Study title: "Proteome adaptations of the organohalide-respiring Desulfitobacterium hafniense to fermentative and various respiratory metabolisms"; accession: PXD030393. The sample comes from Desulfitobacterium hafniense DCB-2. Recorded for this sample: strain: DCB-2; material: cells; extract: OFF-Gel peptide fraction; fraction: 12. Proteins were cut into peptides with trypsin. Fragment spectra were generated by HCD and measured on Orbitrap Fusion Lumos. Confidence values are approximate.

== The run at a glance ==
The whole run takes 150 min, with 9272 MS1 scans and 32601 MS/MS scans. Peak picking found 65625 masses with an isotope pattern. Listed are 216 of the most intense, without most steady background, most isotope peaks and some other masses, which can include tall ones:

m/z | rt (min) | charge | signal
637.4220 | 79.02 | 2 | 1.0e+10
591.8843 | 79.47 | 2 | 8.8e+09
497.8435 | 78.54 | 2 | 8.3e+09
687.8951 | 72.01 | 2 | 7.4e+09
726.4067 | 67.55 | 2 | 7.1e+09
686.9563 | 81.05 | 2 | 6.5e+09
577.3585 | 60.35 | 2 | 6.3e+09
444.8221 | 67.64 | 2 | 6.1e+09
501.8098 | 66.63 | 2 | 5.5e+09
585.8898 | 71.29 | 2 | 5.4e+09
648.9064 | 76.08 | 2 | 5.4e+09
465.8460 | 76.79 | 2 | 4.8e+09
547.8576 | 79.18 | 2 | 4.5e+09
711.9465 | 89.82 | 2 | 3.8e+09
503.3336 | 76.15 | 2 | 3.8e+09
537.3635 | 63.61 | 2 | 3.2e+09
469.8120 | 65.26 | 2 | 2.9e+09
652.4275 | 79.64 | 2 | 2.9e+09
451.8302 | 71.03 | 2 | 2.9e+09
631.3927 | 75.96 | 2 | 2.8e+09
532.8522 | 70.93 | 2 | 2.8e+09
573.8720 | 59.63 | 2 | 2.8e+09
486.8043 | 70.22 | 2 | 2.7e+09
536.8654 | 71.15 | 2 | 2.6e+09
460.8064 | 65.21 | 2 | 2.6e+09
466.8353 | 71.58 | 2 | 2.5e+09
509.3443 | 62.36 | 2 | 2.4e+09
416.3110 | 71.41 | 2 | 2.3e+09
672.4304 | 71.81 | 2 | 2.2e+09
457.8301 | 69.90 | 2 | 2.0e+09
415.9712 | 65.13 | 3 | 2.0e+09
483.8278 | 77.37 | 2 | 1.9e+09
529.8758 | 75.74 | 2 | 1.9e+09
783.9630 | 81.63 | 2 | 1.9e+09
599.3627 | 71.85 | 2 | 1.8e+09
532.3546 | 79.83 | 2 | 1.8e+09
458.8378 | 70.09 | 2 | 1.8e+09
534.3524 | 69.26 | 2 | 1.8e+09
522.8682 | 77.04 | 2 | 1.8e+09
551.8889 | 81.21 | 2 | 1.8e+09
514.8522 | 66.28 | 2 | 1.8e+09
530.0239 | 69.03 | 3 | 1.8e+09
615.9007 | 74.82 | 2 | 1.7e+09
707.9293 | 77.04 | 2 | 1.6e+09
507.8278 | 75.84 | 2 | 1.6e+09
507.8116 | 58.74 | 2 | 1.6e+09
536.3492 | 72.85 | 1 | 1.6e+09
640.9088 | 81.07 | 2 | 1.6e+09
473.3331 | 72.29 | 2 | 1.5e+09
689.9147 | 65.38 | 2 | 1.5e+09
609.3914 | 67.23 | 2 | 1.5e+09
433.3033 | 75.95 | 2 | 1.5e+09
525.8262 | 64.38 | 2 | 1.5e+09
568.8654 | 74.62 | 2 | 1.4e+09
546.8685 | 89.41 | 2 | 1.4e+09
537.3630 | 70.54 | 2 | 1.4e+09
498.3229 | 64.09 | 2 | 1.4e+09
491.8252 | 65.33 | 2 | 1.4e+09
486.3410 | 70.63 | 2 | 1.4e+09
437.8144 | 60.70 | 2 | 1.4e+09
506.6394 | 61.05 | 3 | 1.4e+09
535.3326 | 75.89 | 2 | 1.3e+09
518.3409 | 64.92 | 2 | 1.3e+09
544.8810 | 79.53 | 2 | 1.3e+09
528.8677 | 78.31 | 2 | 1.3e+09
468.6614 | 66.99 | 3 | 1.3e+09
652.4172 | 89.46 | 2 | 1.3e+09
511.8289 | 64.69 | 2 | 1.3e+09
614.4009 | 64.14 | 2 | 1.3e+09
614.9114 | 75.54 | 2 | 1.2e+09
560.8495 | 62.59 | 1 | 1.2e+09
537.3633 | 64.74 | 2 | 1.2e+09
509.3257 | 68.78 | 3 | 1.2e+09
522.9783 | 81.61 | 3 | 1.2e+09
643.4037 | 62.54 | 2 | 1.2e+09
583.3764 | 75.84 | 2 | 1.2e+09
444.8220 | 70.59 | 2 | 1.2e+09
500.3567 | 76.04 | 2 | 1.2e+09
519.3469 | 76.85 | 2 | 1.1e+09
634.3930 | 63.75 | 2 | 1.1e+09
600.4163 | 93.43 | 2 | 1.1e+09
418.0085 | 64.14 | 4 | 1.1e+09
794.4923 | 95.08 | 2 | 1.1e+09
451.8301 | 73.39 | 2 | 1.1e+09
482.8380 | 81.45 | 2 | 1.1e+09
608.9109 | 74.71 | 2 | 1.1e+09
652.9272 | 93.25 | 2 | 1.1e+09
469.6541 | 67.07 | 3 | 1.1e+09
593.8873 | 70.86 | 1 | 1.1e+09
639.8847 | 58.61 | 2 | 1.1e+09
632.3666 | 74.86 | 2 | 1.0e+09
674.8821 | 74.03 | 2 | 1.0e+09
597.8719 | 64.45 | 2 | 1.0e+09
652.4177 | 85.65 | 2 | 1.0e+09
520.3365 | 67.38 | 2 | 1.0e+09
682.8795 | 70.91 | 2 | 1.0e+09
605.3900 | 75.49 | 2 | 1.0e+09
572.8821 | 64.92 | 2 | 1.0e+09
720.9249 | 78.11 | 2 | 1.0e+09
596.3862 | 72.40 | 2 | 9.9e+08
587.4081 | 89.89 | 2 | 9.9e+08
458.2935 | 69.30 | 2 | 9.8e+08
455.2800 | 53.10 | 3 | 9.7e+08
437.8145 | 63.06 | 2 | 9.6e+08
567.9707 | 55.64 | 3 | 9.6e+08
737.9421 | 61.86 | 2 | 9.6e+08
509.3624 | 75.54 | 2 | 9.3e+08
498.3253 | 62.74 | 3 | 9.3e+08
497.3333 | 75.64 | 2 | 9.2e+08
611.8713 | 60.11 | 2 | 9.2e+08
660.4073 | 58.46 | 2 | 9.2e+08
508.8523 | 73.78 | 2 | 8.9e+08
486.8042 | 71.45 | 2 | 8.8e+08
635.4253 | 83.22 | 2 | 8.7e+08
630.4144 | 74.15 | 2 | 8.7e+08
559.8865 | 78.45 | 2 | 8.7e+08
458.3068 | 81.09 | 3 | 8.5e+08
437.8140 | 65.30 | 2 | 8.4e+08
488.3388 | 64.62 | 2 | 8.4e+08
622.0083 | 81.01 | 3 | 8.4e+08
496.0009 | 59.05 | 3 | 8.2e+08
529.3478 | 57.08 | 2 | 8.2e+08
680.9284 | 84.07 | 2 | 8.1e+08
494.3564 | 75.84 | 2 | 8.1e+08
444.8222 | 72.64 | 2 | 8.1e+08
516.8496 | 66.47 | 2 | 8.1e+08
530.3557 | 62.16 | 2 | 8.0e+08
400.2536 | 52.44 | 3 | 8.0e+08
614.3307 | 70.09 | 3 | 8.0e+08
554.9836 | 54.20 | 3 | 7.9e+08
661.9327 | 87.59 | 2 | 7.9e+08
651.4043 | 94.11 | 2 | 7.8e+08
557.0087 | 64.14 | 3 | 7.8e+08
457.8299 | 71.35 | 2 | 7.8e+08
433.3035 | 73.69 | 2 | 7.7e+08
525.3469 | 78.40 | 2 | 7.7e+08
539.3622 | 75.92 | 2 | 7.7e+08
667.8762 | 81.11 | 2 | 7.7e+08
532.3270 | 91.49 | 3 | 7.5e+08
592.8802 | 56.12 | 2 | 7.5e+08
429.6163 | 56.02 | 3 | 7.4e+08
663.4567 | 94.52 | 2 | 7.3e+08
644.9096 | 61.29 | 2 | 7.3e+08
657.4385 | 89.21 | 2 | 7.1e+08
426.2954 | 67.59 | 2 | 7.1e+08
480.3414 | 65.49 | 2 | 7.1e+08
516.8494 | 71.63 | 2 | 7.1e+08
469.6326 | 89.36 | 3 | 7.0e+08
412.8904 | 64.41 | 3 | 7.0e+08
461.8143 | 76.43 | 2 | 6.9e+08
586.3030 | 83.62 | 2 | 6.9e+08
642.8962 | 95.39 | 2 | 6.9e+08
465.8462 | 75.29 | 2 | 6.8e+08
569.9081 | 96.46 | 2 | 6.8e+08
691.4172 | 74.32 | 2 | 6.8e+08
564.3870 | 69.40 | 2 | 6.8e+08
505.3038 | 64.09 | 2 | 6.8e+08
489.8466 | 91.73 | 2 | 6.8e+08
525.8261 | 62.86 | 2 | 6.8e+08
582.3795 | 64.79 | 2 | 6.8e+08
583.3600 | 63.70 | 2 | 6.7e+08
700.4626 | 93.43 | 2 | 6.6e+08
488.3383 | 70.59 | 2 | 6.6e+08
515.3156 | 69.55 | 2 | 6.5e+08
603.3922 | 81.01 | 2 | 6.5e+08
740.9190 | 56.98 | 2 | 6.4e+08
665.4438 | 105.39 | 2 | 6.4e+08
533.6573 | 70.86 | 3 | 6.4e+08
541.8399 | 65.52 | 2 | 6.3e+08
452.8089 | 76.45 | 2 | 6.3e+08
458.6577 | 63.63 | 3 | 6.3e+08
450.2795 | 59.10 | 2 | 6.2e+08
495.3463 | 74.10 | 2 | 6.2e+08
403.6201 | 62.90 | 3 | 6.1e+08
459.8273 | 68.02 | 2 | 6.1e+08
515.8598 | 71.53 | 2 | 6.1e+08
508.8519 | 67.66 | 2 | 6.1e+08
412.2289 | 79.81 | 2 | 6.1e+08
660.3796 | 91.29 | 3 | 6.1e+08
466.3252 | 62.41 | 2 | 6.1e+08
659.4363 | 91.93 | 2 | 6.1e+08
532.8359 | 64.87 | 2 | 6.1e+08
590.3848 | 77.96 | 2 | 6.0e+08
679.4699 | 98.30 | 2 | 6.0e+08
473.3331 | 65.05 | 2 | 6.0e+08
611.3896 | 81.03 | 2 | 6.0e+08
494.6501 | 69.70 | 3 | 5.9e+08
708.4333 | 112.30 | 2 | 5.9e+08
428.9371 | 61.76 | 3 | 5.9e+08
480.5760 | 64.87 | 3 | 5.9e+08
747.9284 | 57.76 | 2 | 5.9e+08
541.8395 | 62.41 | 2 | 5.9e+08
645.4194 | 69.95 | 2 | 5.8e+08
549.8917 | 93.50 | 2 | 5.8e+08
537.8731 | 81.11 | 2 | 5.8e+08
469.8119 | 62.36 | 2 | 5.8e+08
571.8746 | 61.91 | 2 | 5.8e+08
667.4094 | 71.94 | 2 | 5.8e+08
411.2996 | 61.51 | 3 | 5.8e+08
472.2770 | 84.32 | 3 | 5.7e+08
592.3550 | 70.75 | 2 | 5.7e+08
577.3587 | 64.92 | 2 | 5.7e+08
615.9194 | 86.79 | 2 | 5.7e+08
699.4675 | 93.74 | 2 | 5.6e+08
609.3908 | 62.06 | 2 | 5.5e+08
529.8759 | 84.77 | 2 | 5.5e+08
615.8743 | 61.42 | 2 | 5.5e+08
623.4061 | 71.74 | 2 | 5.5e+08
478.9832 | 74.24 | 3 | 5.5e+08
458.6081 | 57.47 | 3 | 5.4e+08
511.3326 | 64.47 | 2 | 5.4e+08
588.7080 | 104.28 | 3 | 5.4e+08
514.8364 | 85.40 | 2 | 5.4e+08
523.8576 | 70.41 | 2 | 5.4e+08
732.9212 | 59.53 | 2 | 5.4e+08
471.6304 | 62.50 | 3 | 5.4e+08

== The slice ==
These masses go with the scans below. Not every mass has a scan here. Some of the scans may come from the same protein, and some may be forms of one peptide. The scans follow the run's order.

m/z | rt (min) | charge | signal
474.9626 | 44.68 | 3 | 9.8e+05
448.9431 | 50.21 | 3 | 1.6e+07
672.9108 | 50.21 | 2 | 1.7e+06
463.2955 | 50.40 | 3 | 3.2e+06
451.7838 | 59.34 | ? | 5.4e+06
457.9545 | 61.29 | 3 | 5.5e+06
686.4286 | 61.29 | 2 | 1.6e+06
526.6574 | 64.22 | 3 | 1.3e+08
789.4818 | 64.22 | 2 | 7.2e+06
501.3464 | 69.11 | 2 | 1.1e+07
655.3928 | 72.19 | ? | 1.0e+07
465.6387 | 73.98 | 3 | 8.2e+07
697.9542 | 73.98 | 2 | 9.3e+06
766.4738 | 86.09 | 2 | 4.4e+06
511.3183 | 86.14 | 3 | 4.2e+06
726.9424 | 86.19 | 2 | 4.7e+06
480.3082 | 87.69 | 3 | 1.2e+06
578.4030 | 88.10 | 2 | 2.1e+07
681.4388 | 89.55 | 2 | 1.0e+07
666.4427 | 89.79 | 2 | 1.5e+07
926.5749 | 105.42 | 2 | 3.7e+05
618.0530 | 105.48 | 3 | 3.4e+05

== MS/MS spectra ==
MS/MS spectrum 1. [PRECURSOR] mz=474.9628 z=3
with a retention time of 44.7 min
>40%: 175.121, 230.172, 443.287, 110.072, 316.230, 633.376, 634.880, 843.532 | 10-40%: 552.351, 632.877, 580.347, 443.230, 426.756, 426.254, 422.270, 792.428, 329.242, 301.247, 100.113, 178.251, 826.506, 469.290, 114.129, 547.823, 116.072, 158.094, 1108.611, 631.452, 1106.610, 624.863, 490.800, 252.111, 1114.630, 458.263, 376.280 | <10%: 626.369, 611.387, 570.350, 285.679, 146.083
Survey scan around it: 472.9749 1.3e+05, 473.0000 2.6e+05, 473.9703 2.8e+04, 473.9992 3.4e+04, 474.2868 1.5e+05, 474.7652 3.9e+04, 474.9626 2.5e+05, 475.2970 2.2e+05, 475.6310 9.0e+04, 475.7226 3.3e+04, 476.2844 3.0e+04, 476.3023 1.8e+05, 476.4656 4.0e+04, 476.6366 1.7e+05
Sequence: [+229.1629]-VNHPDK[+229.1629]VR - firm, 99%
From: NADH-quinone oxidoreductase subunit B (nuoB, B8FRK6)
Matched peaks:
175.121  y(1)
631.452  y(3)
316.230  y(3) 2+
843.532  y(5)
422.270  y(5) 2+
490.800  y(6) 2+
547.823  y(7) 2+
329.242  b(1)
443.287  b(2)
580.347  b(3)
792.428  b(5)
158.094  y(1)-NH3
826.506  y(5)-NH3
301.247  a(1)
552.351  a(3)
469.290  p-NH3 3+
252.111  internal NH
570.350  internal PDK[+229.1629]
110.072  imm H
230.172  tag ion

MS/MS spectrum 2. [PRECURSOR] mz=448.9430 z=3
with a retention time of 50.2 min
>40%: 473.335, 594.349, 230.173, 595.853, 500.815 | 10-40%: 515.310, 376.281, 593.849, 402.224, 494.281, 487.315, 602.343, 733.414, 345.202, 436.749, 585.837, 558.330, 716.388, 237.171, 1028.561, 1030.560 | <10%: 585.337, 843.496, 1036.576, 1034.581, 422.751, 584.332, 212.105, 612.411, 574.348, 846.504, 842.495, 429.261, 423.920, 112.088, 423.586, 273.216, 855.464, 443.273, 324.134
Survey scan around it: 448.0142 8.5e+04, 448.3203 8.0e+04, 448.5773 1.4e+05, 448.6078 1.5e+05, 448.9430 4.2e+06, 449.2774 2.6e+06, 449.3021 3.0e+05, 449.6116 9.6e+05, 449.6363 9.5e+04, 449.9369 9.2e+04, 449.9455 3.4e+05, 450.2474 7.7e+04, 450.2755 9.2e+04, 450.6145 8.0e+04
Sequence: [+229.1629]-DGLSNRPK[+229.1629] - firm, 99%
From: Polynucleotide adenylyltransferase region (Dhaf_3428, B8FPL4)
Matched peaks:
376.281  y(1)
473.335  y(2)
237.171  y(2) 2+
500.815  y(7) 2+
345.202  b(1)
402.224  b(2)
515.310  b(3)
602.343  b(4)
716.388  b(5)
436.749  b(6) 2+
612.411  y(3)-NH3
584.332  b(4)-H2O
855.464  b(6)-NH3
487.315  a(3)
574.348  a(4)
443.273  p-NH3 3+
112.088  imm R-NH3
230.173  tag ion

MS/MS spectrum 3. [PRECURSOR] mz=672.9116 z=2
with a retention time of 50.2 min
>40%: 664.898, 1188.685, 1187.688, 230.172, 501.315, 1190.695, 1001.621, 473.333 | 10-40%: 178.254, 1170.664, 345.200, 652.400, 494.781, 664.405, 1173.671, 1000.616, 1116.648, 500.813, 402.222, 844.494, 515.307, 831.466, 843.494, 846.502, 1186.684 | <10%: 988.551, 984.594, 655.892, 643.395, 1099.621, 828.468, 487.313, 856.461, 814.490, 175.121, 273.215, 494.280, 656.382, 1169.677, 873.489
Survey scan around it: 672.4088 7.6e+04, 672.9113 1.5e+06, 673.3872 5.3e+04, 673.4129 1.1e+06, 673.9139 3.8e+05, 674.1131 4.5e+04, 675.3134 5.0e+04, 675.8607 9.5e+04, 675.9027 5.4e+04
The same neutral mass as scan 2, at another charge and at about the same time. The peaks in common include that scan's b(1), b(2), b(3), y(2) and y(7) 2+.
Sequence: [+229.1629]-DGLSNRPK[+229.1629] - good, 90%
From: Polynucleotide adenylyltransferase region (Dhaf_3428, B8FPL4)
Matched peaks:
473.333  y(2)
1000.616  y(7)
500.813  y(7) 2+
345.200  b(1)
402.222  b(2)
515.307  b(3)
487.313  a(3)
230.172  tag ion

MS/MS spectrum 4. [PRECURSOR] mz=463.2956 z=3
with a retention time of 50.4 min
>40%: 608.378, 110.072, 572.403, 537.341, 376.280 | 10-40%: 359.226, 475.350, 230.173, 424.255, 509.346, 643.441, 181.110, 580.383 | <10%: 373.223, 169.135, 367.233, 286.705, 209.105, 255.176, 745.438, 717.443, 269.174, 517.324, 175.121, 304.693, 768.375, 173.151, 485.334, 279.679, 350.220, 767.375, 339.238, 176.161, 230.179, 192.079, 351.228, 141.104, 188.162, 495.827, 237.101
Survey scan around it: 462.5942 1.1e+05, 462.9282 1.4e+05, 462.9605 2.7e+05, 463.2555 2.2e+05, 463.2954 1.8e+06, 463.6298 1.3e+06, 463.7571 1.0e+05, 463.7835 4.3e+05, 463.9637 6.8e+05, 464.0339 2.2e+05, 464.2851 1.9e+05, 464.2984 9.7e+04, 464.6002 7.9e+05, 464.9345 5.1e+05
Sequence: [+229.1629]-HGLAHAPVK[+229.1629] - firm, 99%
From: Polynucleotide adenylyltransferase region (Dhaf_3428, B8FPL4)
Matched peaks:
376.280  y(1)
475.350  y(2)
572.403  y(3)
286.705  y(3) 2+
643.441  y(4)
367.233  b(1)
424.255  b(2)
537.341  b(3)
269.174  b(3) 2+
608.378  b(4)
304.693  b(4) 2+
745.438  b(5)
373.223  b(5) 2+
339.238  a(1)
509.346  a(3)
580.383  a(4)
717.443  a(5)
181.110  internal AH-CO
209.105  internal AH
110.072  imm H
230.173  tag ion

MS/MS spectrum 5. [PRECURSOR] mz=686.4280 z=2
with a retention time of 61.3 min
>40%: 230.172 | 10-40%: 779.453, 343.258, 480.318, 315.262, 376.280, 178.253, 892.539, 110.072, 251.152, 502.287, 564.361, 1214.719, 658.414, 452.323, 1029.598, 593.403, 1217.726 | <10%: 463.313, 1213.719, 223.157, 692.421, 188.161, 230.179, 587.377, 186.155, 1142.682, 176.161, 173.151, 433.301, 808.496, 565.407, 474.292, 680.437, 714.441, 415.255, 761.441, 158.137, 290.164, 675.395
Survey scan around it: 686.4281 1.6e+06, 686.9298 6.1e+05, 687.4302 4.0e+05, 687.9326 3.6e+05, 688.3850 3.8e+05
Sequence: [+229.1629]-LHLSQTSK[+229.1629] - firm, 99%
From: Rqc2 homolog RqcH (rqcH, B8FSE3)
Matched peaks:
376.280  y(1)
463.313  y(2)
564.361  y(3)
692.421  y(4)
779.453  y(5)
892.539  y(6)
1029.598  y(7)
343.258  b(1)
480.318  b(2)
593.403  b(3)
680.437  b(4)
808.496  b(5)
675.395  y(4)-NH3
761.441  y(5)-H2O
315.262  a(1)
452.323  a(2)
565.407  a(3)
223.157  internal HL-CO
251.152  internal HL
110.072  imm H
230.172  tag ion

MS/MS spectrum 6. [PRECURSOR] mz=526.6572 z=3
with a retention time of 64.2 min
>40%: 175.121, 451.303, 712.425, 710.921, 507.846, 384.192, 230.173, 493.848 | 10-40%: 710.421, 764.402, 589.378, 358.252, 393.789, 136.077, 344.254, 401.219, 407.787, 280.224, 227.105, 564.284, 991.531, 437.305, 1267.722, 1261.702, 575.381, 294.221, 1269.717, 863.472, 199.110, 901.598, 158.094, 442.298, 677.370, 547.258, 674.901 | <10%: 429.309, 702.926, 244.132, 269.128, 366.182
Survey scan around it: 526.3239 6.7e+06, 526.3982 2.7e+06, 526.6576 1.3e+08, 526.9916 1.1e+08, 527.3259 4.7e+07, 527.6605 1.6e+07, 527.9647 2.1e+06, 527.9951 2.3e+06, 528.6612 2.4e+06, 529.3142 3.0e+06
Sequence: [+229.1629]-K[+229.1629]QVSIYPER - firm, 99%
From: Large ribosomal subunit protein bL27 (rpmA, B8FUS1)
Matched peaks:
175.121  y(1)
401.219  y(3)
564.284  y(4)
677.370  y(5)
764.402  y(6)
863.472  y(7)
991.531  y(8)
294.221  b(1) 2+
358.252  b(2) 2+
407.787  b(3) 2+
901.598  b(4)
451.303  b(4) 2+
507.846  b(5) 2+
589.378  b(6) 2+
158.094  y(1)-NH3
384.192  y(3)-NH3
547.258  y(4)-NH3
442.298  b(4)-H2O 2+
199.110  internal PE-CO
227.105  internal PE
136.077  imm Y
230.173  tag ion

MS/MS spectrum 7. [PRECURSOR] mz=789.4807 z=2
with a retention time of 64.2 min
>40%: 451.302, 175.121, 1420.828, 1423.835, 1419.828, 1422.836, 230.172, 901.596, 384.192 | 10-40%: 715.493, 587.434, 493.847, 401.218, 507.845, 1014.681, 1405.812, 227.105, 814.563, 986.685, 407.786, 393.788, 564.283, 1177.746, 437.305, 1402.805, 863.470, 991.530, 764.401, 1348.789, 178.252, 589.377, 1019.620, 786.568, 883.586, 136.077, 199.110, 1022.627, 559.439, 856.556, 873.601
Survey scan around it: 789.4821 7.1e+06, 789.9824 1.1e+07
The same neutral mass as scan 6, in a different charge state and at about the same time. The peaks in common include that scan's b(5) 2+, b(6) 2+, y(1), y(3), y(4), y(6), y(7) and y(8).
Sequence: [+229.1629]-K[+229.1629]QVSIYPER - firm, 99%
From: Large ribosomal subunit protein bL27 (rpmA, B8FUS1)
Matched peaks:
175.121  y(1)
401.218  y(3)
564.283  y(4)
764.401  y(6)
863.470  y(7)
991.530  y(8)
587.434  b(1)
715.493  b(2)
814.563  b(3)
901.596  b(4)
451.302  b(4) 2+
1014.681  b(5)
507.845  b(5) 2+
1177.746  b(6)
589.377  b(6) 2+
384.192  y(3)-NH3
883.586  b(4)-H2O
559.439  a(1)
786.568  a(3)
873.601  a(4)
986.685  a(5)
199.110  internal PE-CO
227.105  internal PE
136.077  imm Y
230.172  tag ion

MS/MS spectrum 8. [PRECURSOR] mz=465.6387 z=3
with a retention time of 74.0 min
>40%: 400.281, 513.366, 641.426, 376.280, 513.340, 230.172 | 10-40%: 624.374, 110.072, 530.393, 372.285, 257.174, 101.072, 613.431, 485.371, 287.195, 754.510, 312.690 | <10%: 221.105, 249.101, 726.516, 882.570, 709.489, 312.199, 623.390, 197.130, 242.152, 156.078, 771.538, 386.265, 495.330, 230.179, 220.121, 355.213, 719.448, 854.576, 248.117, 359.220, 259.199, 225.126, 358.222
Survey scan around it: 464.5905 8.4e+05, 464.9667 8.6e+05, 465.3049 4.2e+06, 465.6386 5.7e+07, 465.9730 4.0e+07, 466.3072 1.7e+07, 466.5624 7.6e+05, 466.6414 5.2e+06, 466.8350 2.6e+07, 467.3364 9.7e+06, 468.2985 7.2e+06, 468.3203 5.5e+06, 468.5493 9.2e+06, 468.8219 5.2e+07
Sequence: [+229.1629]-GLLQLQHK[+229.1629] - firm, 99%
From: NADH-quinone oxidoreductase subunit B (nuoB, B8FRK6)
Matched peaks:
376.280  y(1)
513.340  y(2)
257.174  y(2) 2+
287.195  b(1)
400.281  b(2)
513.366  b(3)
641.426  b(4)
754.510  b(5)
882.570  b(6)
495.330  y(2)-H2O
623.390  y(3)-H2O
624.374  y(3)-NH3
312.690  y(3)-NH3 2+
259.199  a(1)
372.285  a(2)
485.371  a(3)
613.431  a(4)
726.516  a(5)
854.576  a(6)
242.152  internal LQ
101.072  imm Q
110.072  imm H
230.172  tag ion

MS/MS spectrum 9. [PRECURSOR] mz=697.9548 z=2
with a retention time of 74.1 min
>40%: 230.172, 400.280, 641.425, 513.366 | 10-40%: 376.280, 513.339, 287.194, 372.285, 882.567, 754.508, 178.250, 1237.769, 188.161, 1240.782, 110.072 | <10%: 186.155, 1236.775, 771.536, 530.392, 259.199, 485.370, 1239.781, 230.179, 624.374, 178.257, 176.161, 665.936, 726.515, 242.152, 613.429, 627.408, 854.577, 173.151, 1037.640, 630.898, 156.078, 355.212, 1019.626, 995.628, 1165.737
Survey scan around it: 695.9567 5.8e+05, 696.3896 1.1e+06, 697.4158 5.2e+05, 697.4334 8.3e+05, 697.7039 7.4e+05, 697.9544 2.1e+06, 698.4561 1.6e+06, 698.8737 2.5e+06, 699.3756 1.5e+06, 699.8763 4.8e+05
The same neutral mass as scan 8, at another charge and at about the same time. Shared peaks include that scan's b(1), b(2), b(3), b(4), b(5), b(6), y(1) and y(2).
Sequence: [+229.1629]-GLLQLQHK[+229.1629] - firm, 99%
From: NADH-quinone oxidoreductase subunit B (nuoB, B8FRK6)
Matched peaks:
376.280  y(1)
513.339  y(2)
995.628  y(6)
287.194  b(1)
400.280  b(2)
513.366  b(3)
641.425  b(4)
754.508  b(5)
882.567  b(6)
1019.626  b(7)
624.374  y(3)-NH3
259.199  a(1)
372.285  a(2)
485.370  a(3)
613.429  a(4)
726.515  a(5)
854.577  a(6)
242.152  internal LQ
110.072  imm H
230.172  tag ion

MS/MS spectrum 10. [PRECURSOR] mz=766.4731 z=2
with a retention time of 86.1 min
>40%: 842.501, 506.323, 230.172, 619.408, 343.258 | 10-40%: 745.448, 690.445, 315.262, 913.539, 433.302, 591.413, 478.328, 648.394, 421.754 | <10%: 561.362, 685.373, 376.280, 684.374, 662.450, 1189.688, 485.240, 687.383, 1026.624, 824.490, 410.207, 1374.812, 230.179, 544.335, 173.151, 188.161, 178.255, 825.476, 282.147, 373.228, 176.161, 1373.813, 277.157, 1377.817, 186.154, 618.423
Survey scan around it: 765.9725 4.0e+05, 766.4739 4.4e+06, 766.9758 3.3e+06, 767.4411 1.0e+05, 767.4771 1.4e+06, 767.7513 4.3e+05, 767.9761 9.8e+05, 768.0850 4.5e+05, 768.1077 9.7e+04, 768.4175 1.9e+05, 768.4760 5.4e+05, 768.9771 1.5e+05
Sequence: [+229.1629]-LYLAPPSQGK[+229.1629] - firm, 99%
From: Rqc2 homolog RqcH (rqcH, B8FSE3)
Matched peaks:
376.280  y(1)
433.302  y(2)
561.362  y(3)
648.394  y(4)
745.448  y(5)
373.228  y(5) 2+
842.501  y(6)
421.754  y(6) 2+
913.539  y(7)
1026.624  y(8)
1189.688  y(9)
343.258  b(1)
506.323  b(2)
619.408  b(3)
690.445  b(4)
544.335  y(3)-NH3
824.490  y(6)-H2O
825.476  y(6)-NH3
315.262  a(1)
478.328  a(2)
591.413  a(3)
662.450  a(4)
277.157  internal YL
282.147  internal PPS
410.207  internal PPSQ
230.172  tag ion

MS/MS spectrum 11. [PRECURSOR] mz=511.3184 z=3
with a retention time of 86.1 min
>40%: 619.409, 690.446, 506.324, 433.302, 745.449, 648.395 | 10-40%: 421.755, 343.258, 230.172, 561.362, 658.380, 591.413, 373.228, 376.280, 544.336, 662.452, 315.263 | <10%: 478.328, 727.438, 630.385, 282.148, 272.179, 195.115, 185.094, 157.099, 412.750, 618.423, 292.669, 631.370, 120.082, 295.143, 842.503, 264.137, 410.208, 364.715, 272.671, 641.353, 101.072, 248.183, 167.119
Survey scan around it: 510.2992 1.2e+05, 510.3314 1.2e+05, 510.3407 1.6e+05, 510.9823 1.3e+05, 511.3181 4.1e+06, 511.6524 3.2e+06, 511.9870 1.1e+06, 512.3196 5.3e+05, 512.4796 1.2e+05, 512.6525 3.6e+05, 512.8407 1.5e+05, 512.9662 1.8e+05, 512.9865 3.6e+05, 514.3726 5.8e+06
The same neutral mass as scan 10, at another charge and at about the same time. Shared peaks include that scan's y(1), y(2), y(3), y(4), y(5), y(5) 2+, y(6) and y(6) 2+.
Sequence: [+229.1629]-LYLAPPSQGK[+229.1629] - firm, 99%
From: Rqc2 homolog RqcH (rqcH, B8FSE3)
Matched peaks:
376.280  y(1)
433.302  y(2)
561.362  y(3)
648.395  y(4)
745.449  y(5)
373.228  y(5) 2+
842.503  y(6)
421.755  y(6) 2+
343.258  b(1)
506.324  b(2)
619.409  b(3)
690.446  b(4)
544.336  y(3)-NH3
272.671  y(3)-NH3 2+
630.385  y(4)-H2O
631.370  y(4)-NH3
727.438  y(5)-H2O
364.715  y(5)-NH3 2+
412.750  y(6)-H2O 2+
315.263  a(1)
478.328  a(2)
591.413  a(3)
662.452  a(4)
157.099  internal PS-CO
167.119  internal PP-CO
185.094  internal PS
195.115  internal PP
264.137  internal PPS-H2O
282.148  internal PPS
410.208  internal PPSQ
101.072  imm Q
230.172  tag ion

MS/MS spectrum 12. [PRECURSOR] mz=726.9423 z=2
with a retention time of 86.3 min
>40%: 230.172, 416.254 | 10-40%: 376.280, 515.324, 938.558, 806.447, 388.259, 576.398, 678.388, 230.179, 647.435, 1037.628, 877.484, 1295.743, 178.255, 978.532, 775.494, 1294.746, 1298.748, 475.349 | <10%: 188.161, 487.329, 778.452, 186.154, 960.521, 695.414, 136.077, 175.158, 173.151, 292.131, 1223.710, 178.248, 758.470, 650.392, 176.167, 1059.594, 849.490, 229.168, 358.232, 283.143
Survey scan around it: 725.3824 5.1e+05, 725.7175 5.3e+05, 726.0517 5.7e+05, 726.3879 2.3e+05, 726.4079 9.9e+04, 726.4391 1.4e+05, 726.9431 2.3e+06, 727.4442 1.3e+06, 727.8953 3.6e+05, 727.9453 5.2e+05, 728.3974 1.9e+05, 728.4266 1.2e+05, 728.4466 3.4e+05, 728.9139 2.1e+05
Sequence: [+229.1629]-WVYQATVK[+229.1629] - firm, 99%
From: Carbamoyl phosphate synthase small chain (carA, B8FT11)
Matched peaks:
376.280  y(1)
475.349  y(2)
576.398  y(3)
647.435  y(4)
775.494  y(5)
938.558  y(6)
1037.628  y(7)
416.254  b(1)
515.324  b(2)
678.388  b(3)
806.447  b(4)
877.484  b(5)
978.532  b(6)
758.470  y(5)-NH3
960.521  b(6)-H2O
1059.594  b(7)-H2O
388.259  a(1)
487.329  a(2)
650.392  a(3)
778.452  a(4)
849.490  a(5)
292.131  internal YQ
136.077  imm Y
230.172  tag ion

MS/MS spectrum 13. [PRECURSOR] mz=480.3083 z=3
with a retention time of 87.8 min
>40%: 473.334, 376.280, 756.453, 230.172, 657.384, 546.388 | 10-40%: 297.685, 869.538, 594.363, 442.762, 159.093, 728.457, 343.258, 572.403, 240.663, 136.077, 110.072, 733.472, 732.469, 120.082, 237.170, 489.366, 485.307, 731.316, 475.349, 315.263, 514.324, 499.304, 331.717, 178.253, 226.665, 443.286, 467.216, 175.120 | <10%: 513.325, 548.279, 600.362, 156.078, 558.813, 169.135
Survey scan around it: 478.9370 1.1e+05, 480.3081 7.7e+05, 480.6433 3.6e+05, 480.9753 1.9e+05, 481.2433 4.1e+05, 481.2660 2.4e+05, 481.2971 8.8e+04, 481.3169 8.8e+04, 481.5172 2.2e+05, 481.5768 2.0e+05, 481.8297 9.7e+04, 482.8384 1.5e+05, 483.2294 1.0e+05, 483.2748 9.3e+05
Sequence: [+229.1629]-LHNIWGLK[+229.1629] - firm, 99%
From: Carbamoyl phosphate synthase small chain (carA, B8FT11)
Matched peaks:
376.280  y(1)
489.366  y(2)
546.388  y(3)
732.469  y(4)
343.258  b(1)
240.663  b(2) 2+
594.363  b(3)
297.685  b(3) 2+
315.263  a(1)
110.072  imm H
159.093  imm W
230.172  tag ion

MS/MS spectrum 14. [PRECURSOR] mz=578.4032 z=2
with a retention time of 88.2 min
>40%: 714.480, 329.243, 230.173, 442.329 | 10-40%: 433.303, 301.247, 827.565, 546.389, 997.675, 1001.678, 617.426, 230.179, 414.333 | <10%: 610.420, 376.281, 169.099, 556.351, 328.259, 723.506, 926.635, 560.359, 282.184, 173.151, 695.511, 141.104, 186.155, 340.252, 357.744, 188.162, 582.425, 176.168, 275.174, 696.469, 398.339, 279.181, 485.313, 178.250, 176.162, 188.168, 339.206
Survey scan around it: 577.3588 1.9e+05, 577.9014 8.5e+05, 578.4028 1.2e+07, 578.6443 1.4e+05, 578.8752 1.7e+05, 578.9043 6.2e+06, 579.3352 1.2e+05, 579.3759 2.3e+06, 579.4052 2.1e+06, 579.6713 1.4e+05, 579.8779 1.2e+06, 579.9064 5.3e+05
Sequence: [+229.1629]-VIPAIGK[+229.1629] - firm, 99%
From: UPF0210 protein Dhaf_1127 (Dhaf_1127, B8FZW3)
Matched peaks:
376.281  y(1)
433.303  y(2)
546.389  y(3)
617.426  y(4)
714.480  y(5)
357.744  y(5) 2+
827.565  y(6)
329.243  b(1)
442.329  b(2)
610.420  b(4)
723.506  b(5)
301.247  a(1)
414.333  a(2)
582.425  a(4)
695.511  a(5)
141.104  internal PA-CO
169.099  internal PA
282.184  internal IPA
339.206  internal PAIG
230.173  tag ion

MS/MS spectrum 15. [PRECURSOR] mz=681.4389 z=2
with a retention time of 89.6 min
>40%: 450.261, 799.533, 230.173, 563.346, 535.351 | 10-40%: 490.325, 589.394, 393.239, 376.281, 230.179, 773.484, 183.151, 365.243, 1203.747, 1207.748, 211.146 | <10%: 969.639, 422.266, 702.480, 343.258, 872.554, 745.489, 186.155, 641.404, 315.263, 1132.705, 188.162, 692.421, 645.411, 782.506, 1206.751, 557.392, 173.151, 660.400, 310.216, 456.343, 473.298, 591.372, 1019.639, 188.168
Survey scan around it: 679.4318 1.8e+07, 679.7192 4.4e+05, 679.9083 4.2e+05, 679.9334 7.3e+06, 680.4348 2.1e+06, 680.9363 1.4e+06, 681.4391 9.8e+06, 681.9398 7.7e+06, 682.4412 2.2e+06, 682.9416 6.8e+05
Sequence: [+229.1629]-YGIPIVNK[+229.1629] - firm, 99%
From: UPF0210 protein Dhaf_1127 (Dhaf_1127, B8FZW3)
Matched peaks:
376.281  y(1)
490.325  y(2)
589.394  y(3)
702.480  y(4)
799.533  y(5)
969.639  y(7)
393.239  b(1)
450.261  b(2)
563.346  b(3)
660.400  b(4)
773.484  b(5)
872.554  b(6)
473.298  y(2)-NH3
782.506  y(5)-NH3
365.243  a(1)
422.266  a(2)
535.351  a(3)
745.489  a(5)
183.151  internal IP-CO
211.146  internal IP
310.216  internal PIV
230.173  tag ion

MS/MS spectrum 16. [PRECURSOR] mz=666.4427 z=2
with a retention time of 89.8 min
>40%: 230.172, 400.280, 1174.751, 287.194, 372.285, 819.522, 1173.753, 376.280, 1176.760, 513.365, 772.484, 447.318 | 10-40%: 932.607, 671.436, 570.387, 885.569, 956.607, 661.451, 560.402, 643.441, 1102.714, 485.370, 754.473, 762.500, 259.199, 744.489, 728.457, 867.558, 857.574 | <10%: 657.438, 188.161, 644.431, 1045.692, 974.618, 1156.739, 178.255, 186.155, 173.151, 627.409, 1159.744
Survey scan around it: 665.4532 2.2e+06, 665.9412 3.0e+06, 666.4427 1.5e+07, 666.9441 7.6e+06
Sequence: [+229.1629]-GIGISSIVK[+229.1629] - tentative, 40%; alternatively [+229.1629]-GIIGSSIVK[+229.1629] - speculative, 15%
From: UPF0751 protein Dhaf_1351 (Dhaf_1351, B8G289) (or a close relative), if the peptide is right
Matched peaks (top candidate):
376.280  y(1)
762.500  y(5)
932.607  y(7)
1045.692  y(8)
287.194  b(1)
400.280  b(2)
570.387  b(4)
956.607  b(8)
744.489  y(5)-H2O
857.574  y(6)-H2O
259.199  a(1)
372.285  a(2)
657.438  p-H2O 2+
230.172  tag ion

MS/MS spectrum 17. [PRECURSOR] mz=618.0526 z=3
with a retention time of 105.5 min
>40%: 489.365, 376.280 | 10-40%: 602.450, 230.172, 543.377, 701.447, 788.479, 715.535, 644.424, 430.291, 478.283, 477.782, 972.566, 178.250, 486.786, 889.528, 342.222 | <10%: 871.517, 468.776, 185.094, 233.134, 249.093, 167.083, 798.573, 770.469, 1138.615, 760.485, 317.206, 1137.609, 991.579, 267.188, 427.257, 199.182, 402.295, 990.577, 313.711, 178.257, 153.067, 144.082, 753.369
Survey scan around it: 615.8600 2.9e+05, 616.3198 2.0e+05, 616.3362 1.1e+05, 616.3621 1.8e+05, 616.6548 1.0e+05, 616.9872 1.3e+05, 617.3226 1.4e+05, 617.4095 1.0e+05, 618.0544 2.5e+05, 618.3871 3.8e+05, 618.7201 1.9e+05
Sequence: [+229.1629]-SLLTGSTTM[+15.9949]LILK[+229.1629] - firm, 99%
From: Transcriptional regulator, PadR-like family (Dhaf_0961, B8FYD5)
Matched peaks:
376.280  y(1)
489.365  y(2)
602.450  y(3)
715.535  y(4)
317.206  b(1)
430.291  b(2)
543.377  b(3)
644.424  b(4)
701.447  b(5)
788.479  b(6)
889.528  b(7)
990.577  b(8)
1137.609  b(9)
798.573  y(5)-CH4SO
770.469  b(6)-H2O
871.517  b(7)-H2O
972.566  b(8)-H2O
402.295  a(2)
760.485  a(6)
249.093  internal TM[+15.9949]
230.172  tag ion
991.579  b(8) isotope
1138.615  b(9) isotope

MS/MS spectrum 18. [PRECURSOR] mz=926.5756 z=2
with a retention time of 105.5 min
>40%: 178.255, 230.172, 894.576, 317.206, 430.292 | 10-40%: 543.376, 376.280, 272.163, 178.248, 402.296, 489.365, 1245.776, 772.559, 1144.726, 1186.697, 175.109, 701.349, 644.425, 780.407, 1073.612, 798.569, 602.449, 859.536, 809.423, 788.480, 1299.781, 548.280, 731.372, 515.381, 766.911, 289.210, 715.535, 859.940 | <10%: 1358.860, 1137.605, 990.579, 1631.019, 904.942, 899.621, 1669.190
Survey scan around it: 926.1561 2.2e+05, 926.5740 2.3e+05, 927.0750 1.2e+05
The same neutral mass as scan 17, at another charge and at about the same time. The peaks in common include that scan's b(4), b(6), b(8), b(9), y(1), y(2), y(3) and y(4).
Sequence: [+229.1629]-SLLTGSTTM[+15.9949]LILK[+229.1629] - firm, 99%
From: Transcriptional regulator, PadR-like family (Dhaf_0961, B8FYD5)
Matched peaks:
376.280  y(1)
489.365  y(2)
602.449  y(3)
715.535  y(4)
317.206  b(1)
430.292  b(2)
543.376  b(3)
644.425  b(4)
788.480  b(6)
990.579  b(8)
1137.605  b(9)
798.569  y(5)-CH4SO
899.621  y(6)-CH4SO
1144.726  y(9)-CH4SO
1245.776  y(10)-CH4SO
1358.860  y(11)-CH4SO
1073.612  b(9)-CH4SO
1186.697  b(10)-CH4SO
1299.781  b(11)-CH4SO
289.210  a(1)
402.296  a(2)
515.381  a(3)
894.576  p-CH4SO 2+
272.163  internal LTG
230.172  tag ion

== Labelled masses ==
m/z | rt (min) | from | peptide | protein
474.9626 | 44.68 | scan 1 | [+229.1629]-VNHPDK[+229.1629]VR | nuoB
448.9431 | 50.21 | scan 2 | [+229.1629]-DGLSNRPK[+229.1629] | Polynucleotide adenylyltransferase region (B8FPL4)
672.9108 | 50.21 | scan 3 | [+229.1629]-DGLSNRPK[+229.1629] | Polynucleotide adenylyltransferase region (B8FPL4)
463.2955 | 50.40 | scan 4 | [+229.1629]-HGLAHAPVK[+229.1629] | Polynucleotide adenylyltransferase region (B8FPL4)
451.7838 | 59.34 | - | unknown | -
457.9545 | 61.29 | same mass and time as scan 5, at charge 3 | [+229.1629]-LHLSQTSK[+229.1629] | rqcH
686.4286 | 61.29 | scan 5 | [+229.1629]-LHLSQTSK[+229.1629] | rqcH
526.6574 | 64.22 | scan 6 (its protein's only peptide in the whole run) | [+229.1629]-K[+229.1629]QVSIYPER | rpmA (rests on one peptide)
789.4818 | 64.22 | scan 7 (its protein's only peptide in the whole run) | [+229.1629]-K[+229.1629]QVSIYPER | rpmA (rests on one peptide)
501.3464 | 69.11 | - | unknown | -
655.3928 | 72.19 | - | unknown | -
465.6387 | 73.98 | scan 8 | [+229.1629]-GLLQLQHK[+229.1629] | nuoB
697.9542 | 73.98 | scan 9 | [+229.1629]-GLLQLQHK[+229.1629] | nuoB
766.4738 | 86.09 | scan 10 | [+229.1629]-LYLAPPSQGK[+229.1629] | rqcH
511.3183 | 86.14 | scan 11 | [+229.1629]-LYLAPPSQGK[+229.1629] | rqcH
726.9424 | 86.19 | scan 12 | [+229.1629]-WVYQATVK[+229.1629] | carA
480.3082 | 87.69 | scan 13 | [+229.1629]-LHNIWGLK[+229.1629] | carA
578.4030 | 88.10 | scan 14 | [+229.1629]-VIPAIGK[+229.1629] | UPF0210 protein Dhaf_1127 (B8FZW3)
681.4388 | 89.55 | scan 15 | [+229.1629]-YGIPIVNK[+229.1629] | UPF0210 protein Dhaf_1127 (B8FZW3)
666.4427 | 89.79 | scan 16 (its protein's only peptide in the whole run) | [+229.1629]-GIGISSIVK[+229.1629] (only a guess) | Dhaf_1351 (or a close relative), if the peptide is right (rests on one peptide)
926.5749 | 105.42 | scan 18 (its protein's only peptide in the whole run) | [+229.1629]-SLLTGSTTM[+15.9949]LILK[+229.1629] | Transcriptional regulator, PadR-like family (B8FYD5) (rests on one peptide)
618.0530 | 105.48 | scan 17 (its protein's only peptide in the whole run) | [+229.1629]-SLLTGSTTM[+15.9949]LILK[+229.1629] | Transcriptional regulator, PadR-like family (B8FYD5) (rests on one peptide)

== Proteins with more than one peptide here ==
- Scans 1, 8 and 9: 2 peptides of NADH-quinone oxidoreductase subunit B (nuoB, B8FRK6). These scans cover residues 152-167 of its 173 residues.
- Scans 2, 3 and 4: 2 peptides of Polynucleotide adenylyltransferase region (Dhaf_3428, B8FPL4). These scans cover residues 362-370 and 859-866 of its 873 residues.
- Scans 5, 10 and 11: 2 peptides of Rqc2 homolog RqcH (rqcH, B8FSE3). These scans cover residues 59-66 and 161-170 of its 652 residues.
- Scans 12 and 13: 2 peptides of Carbamoyl phosphate synthase small chain (carA, B8FT11). These scans cover residues 107-114 and 162-169 of its 367 residues.
- Scans 14 and 15: 2 peptides of UPF0210 protein Dhaf_1127 (Dhaf_1127, B8FZW3). These scans cover residues 70-77 and 405-411 of its 455 residues.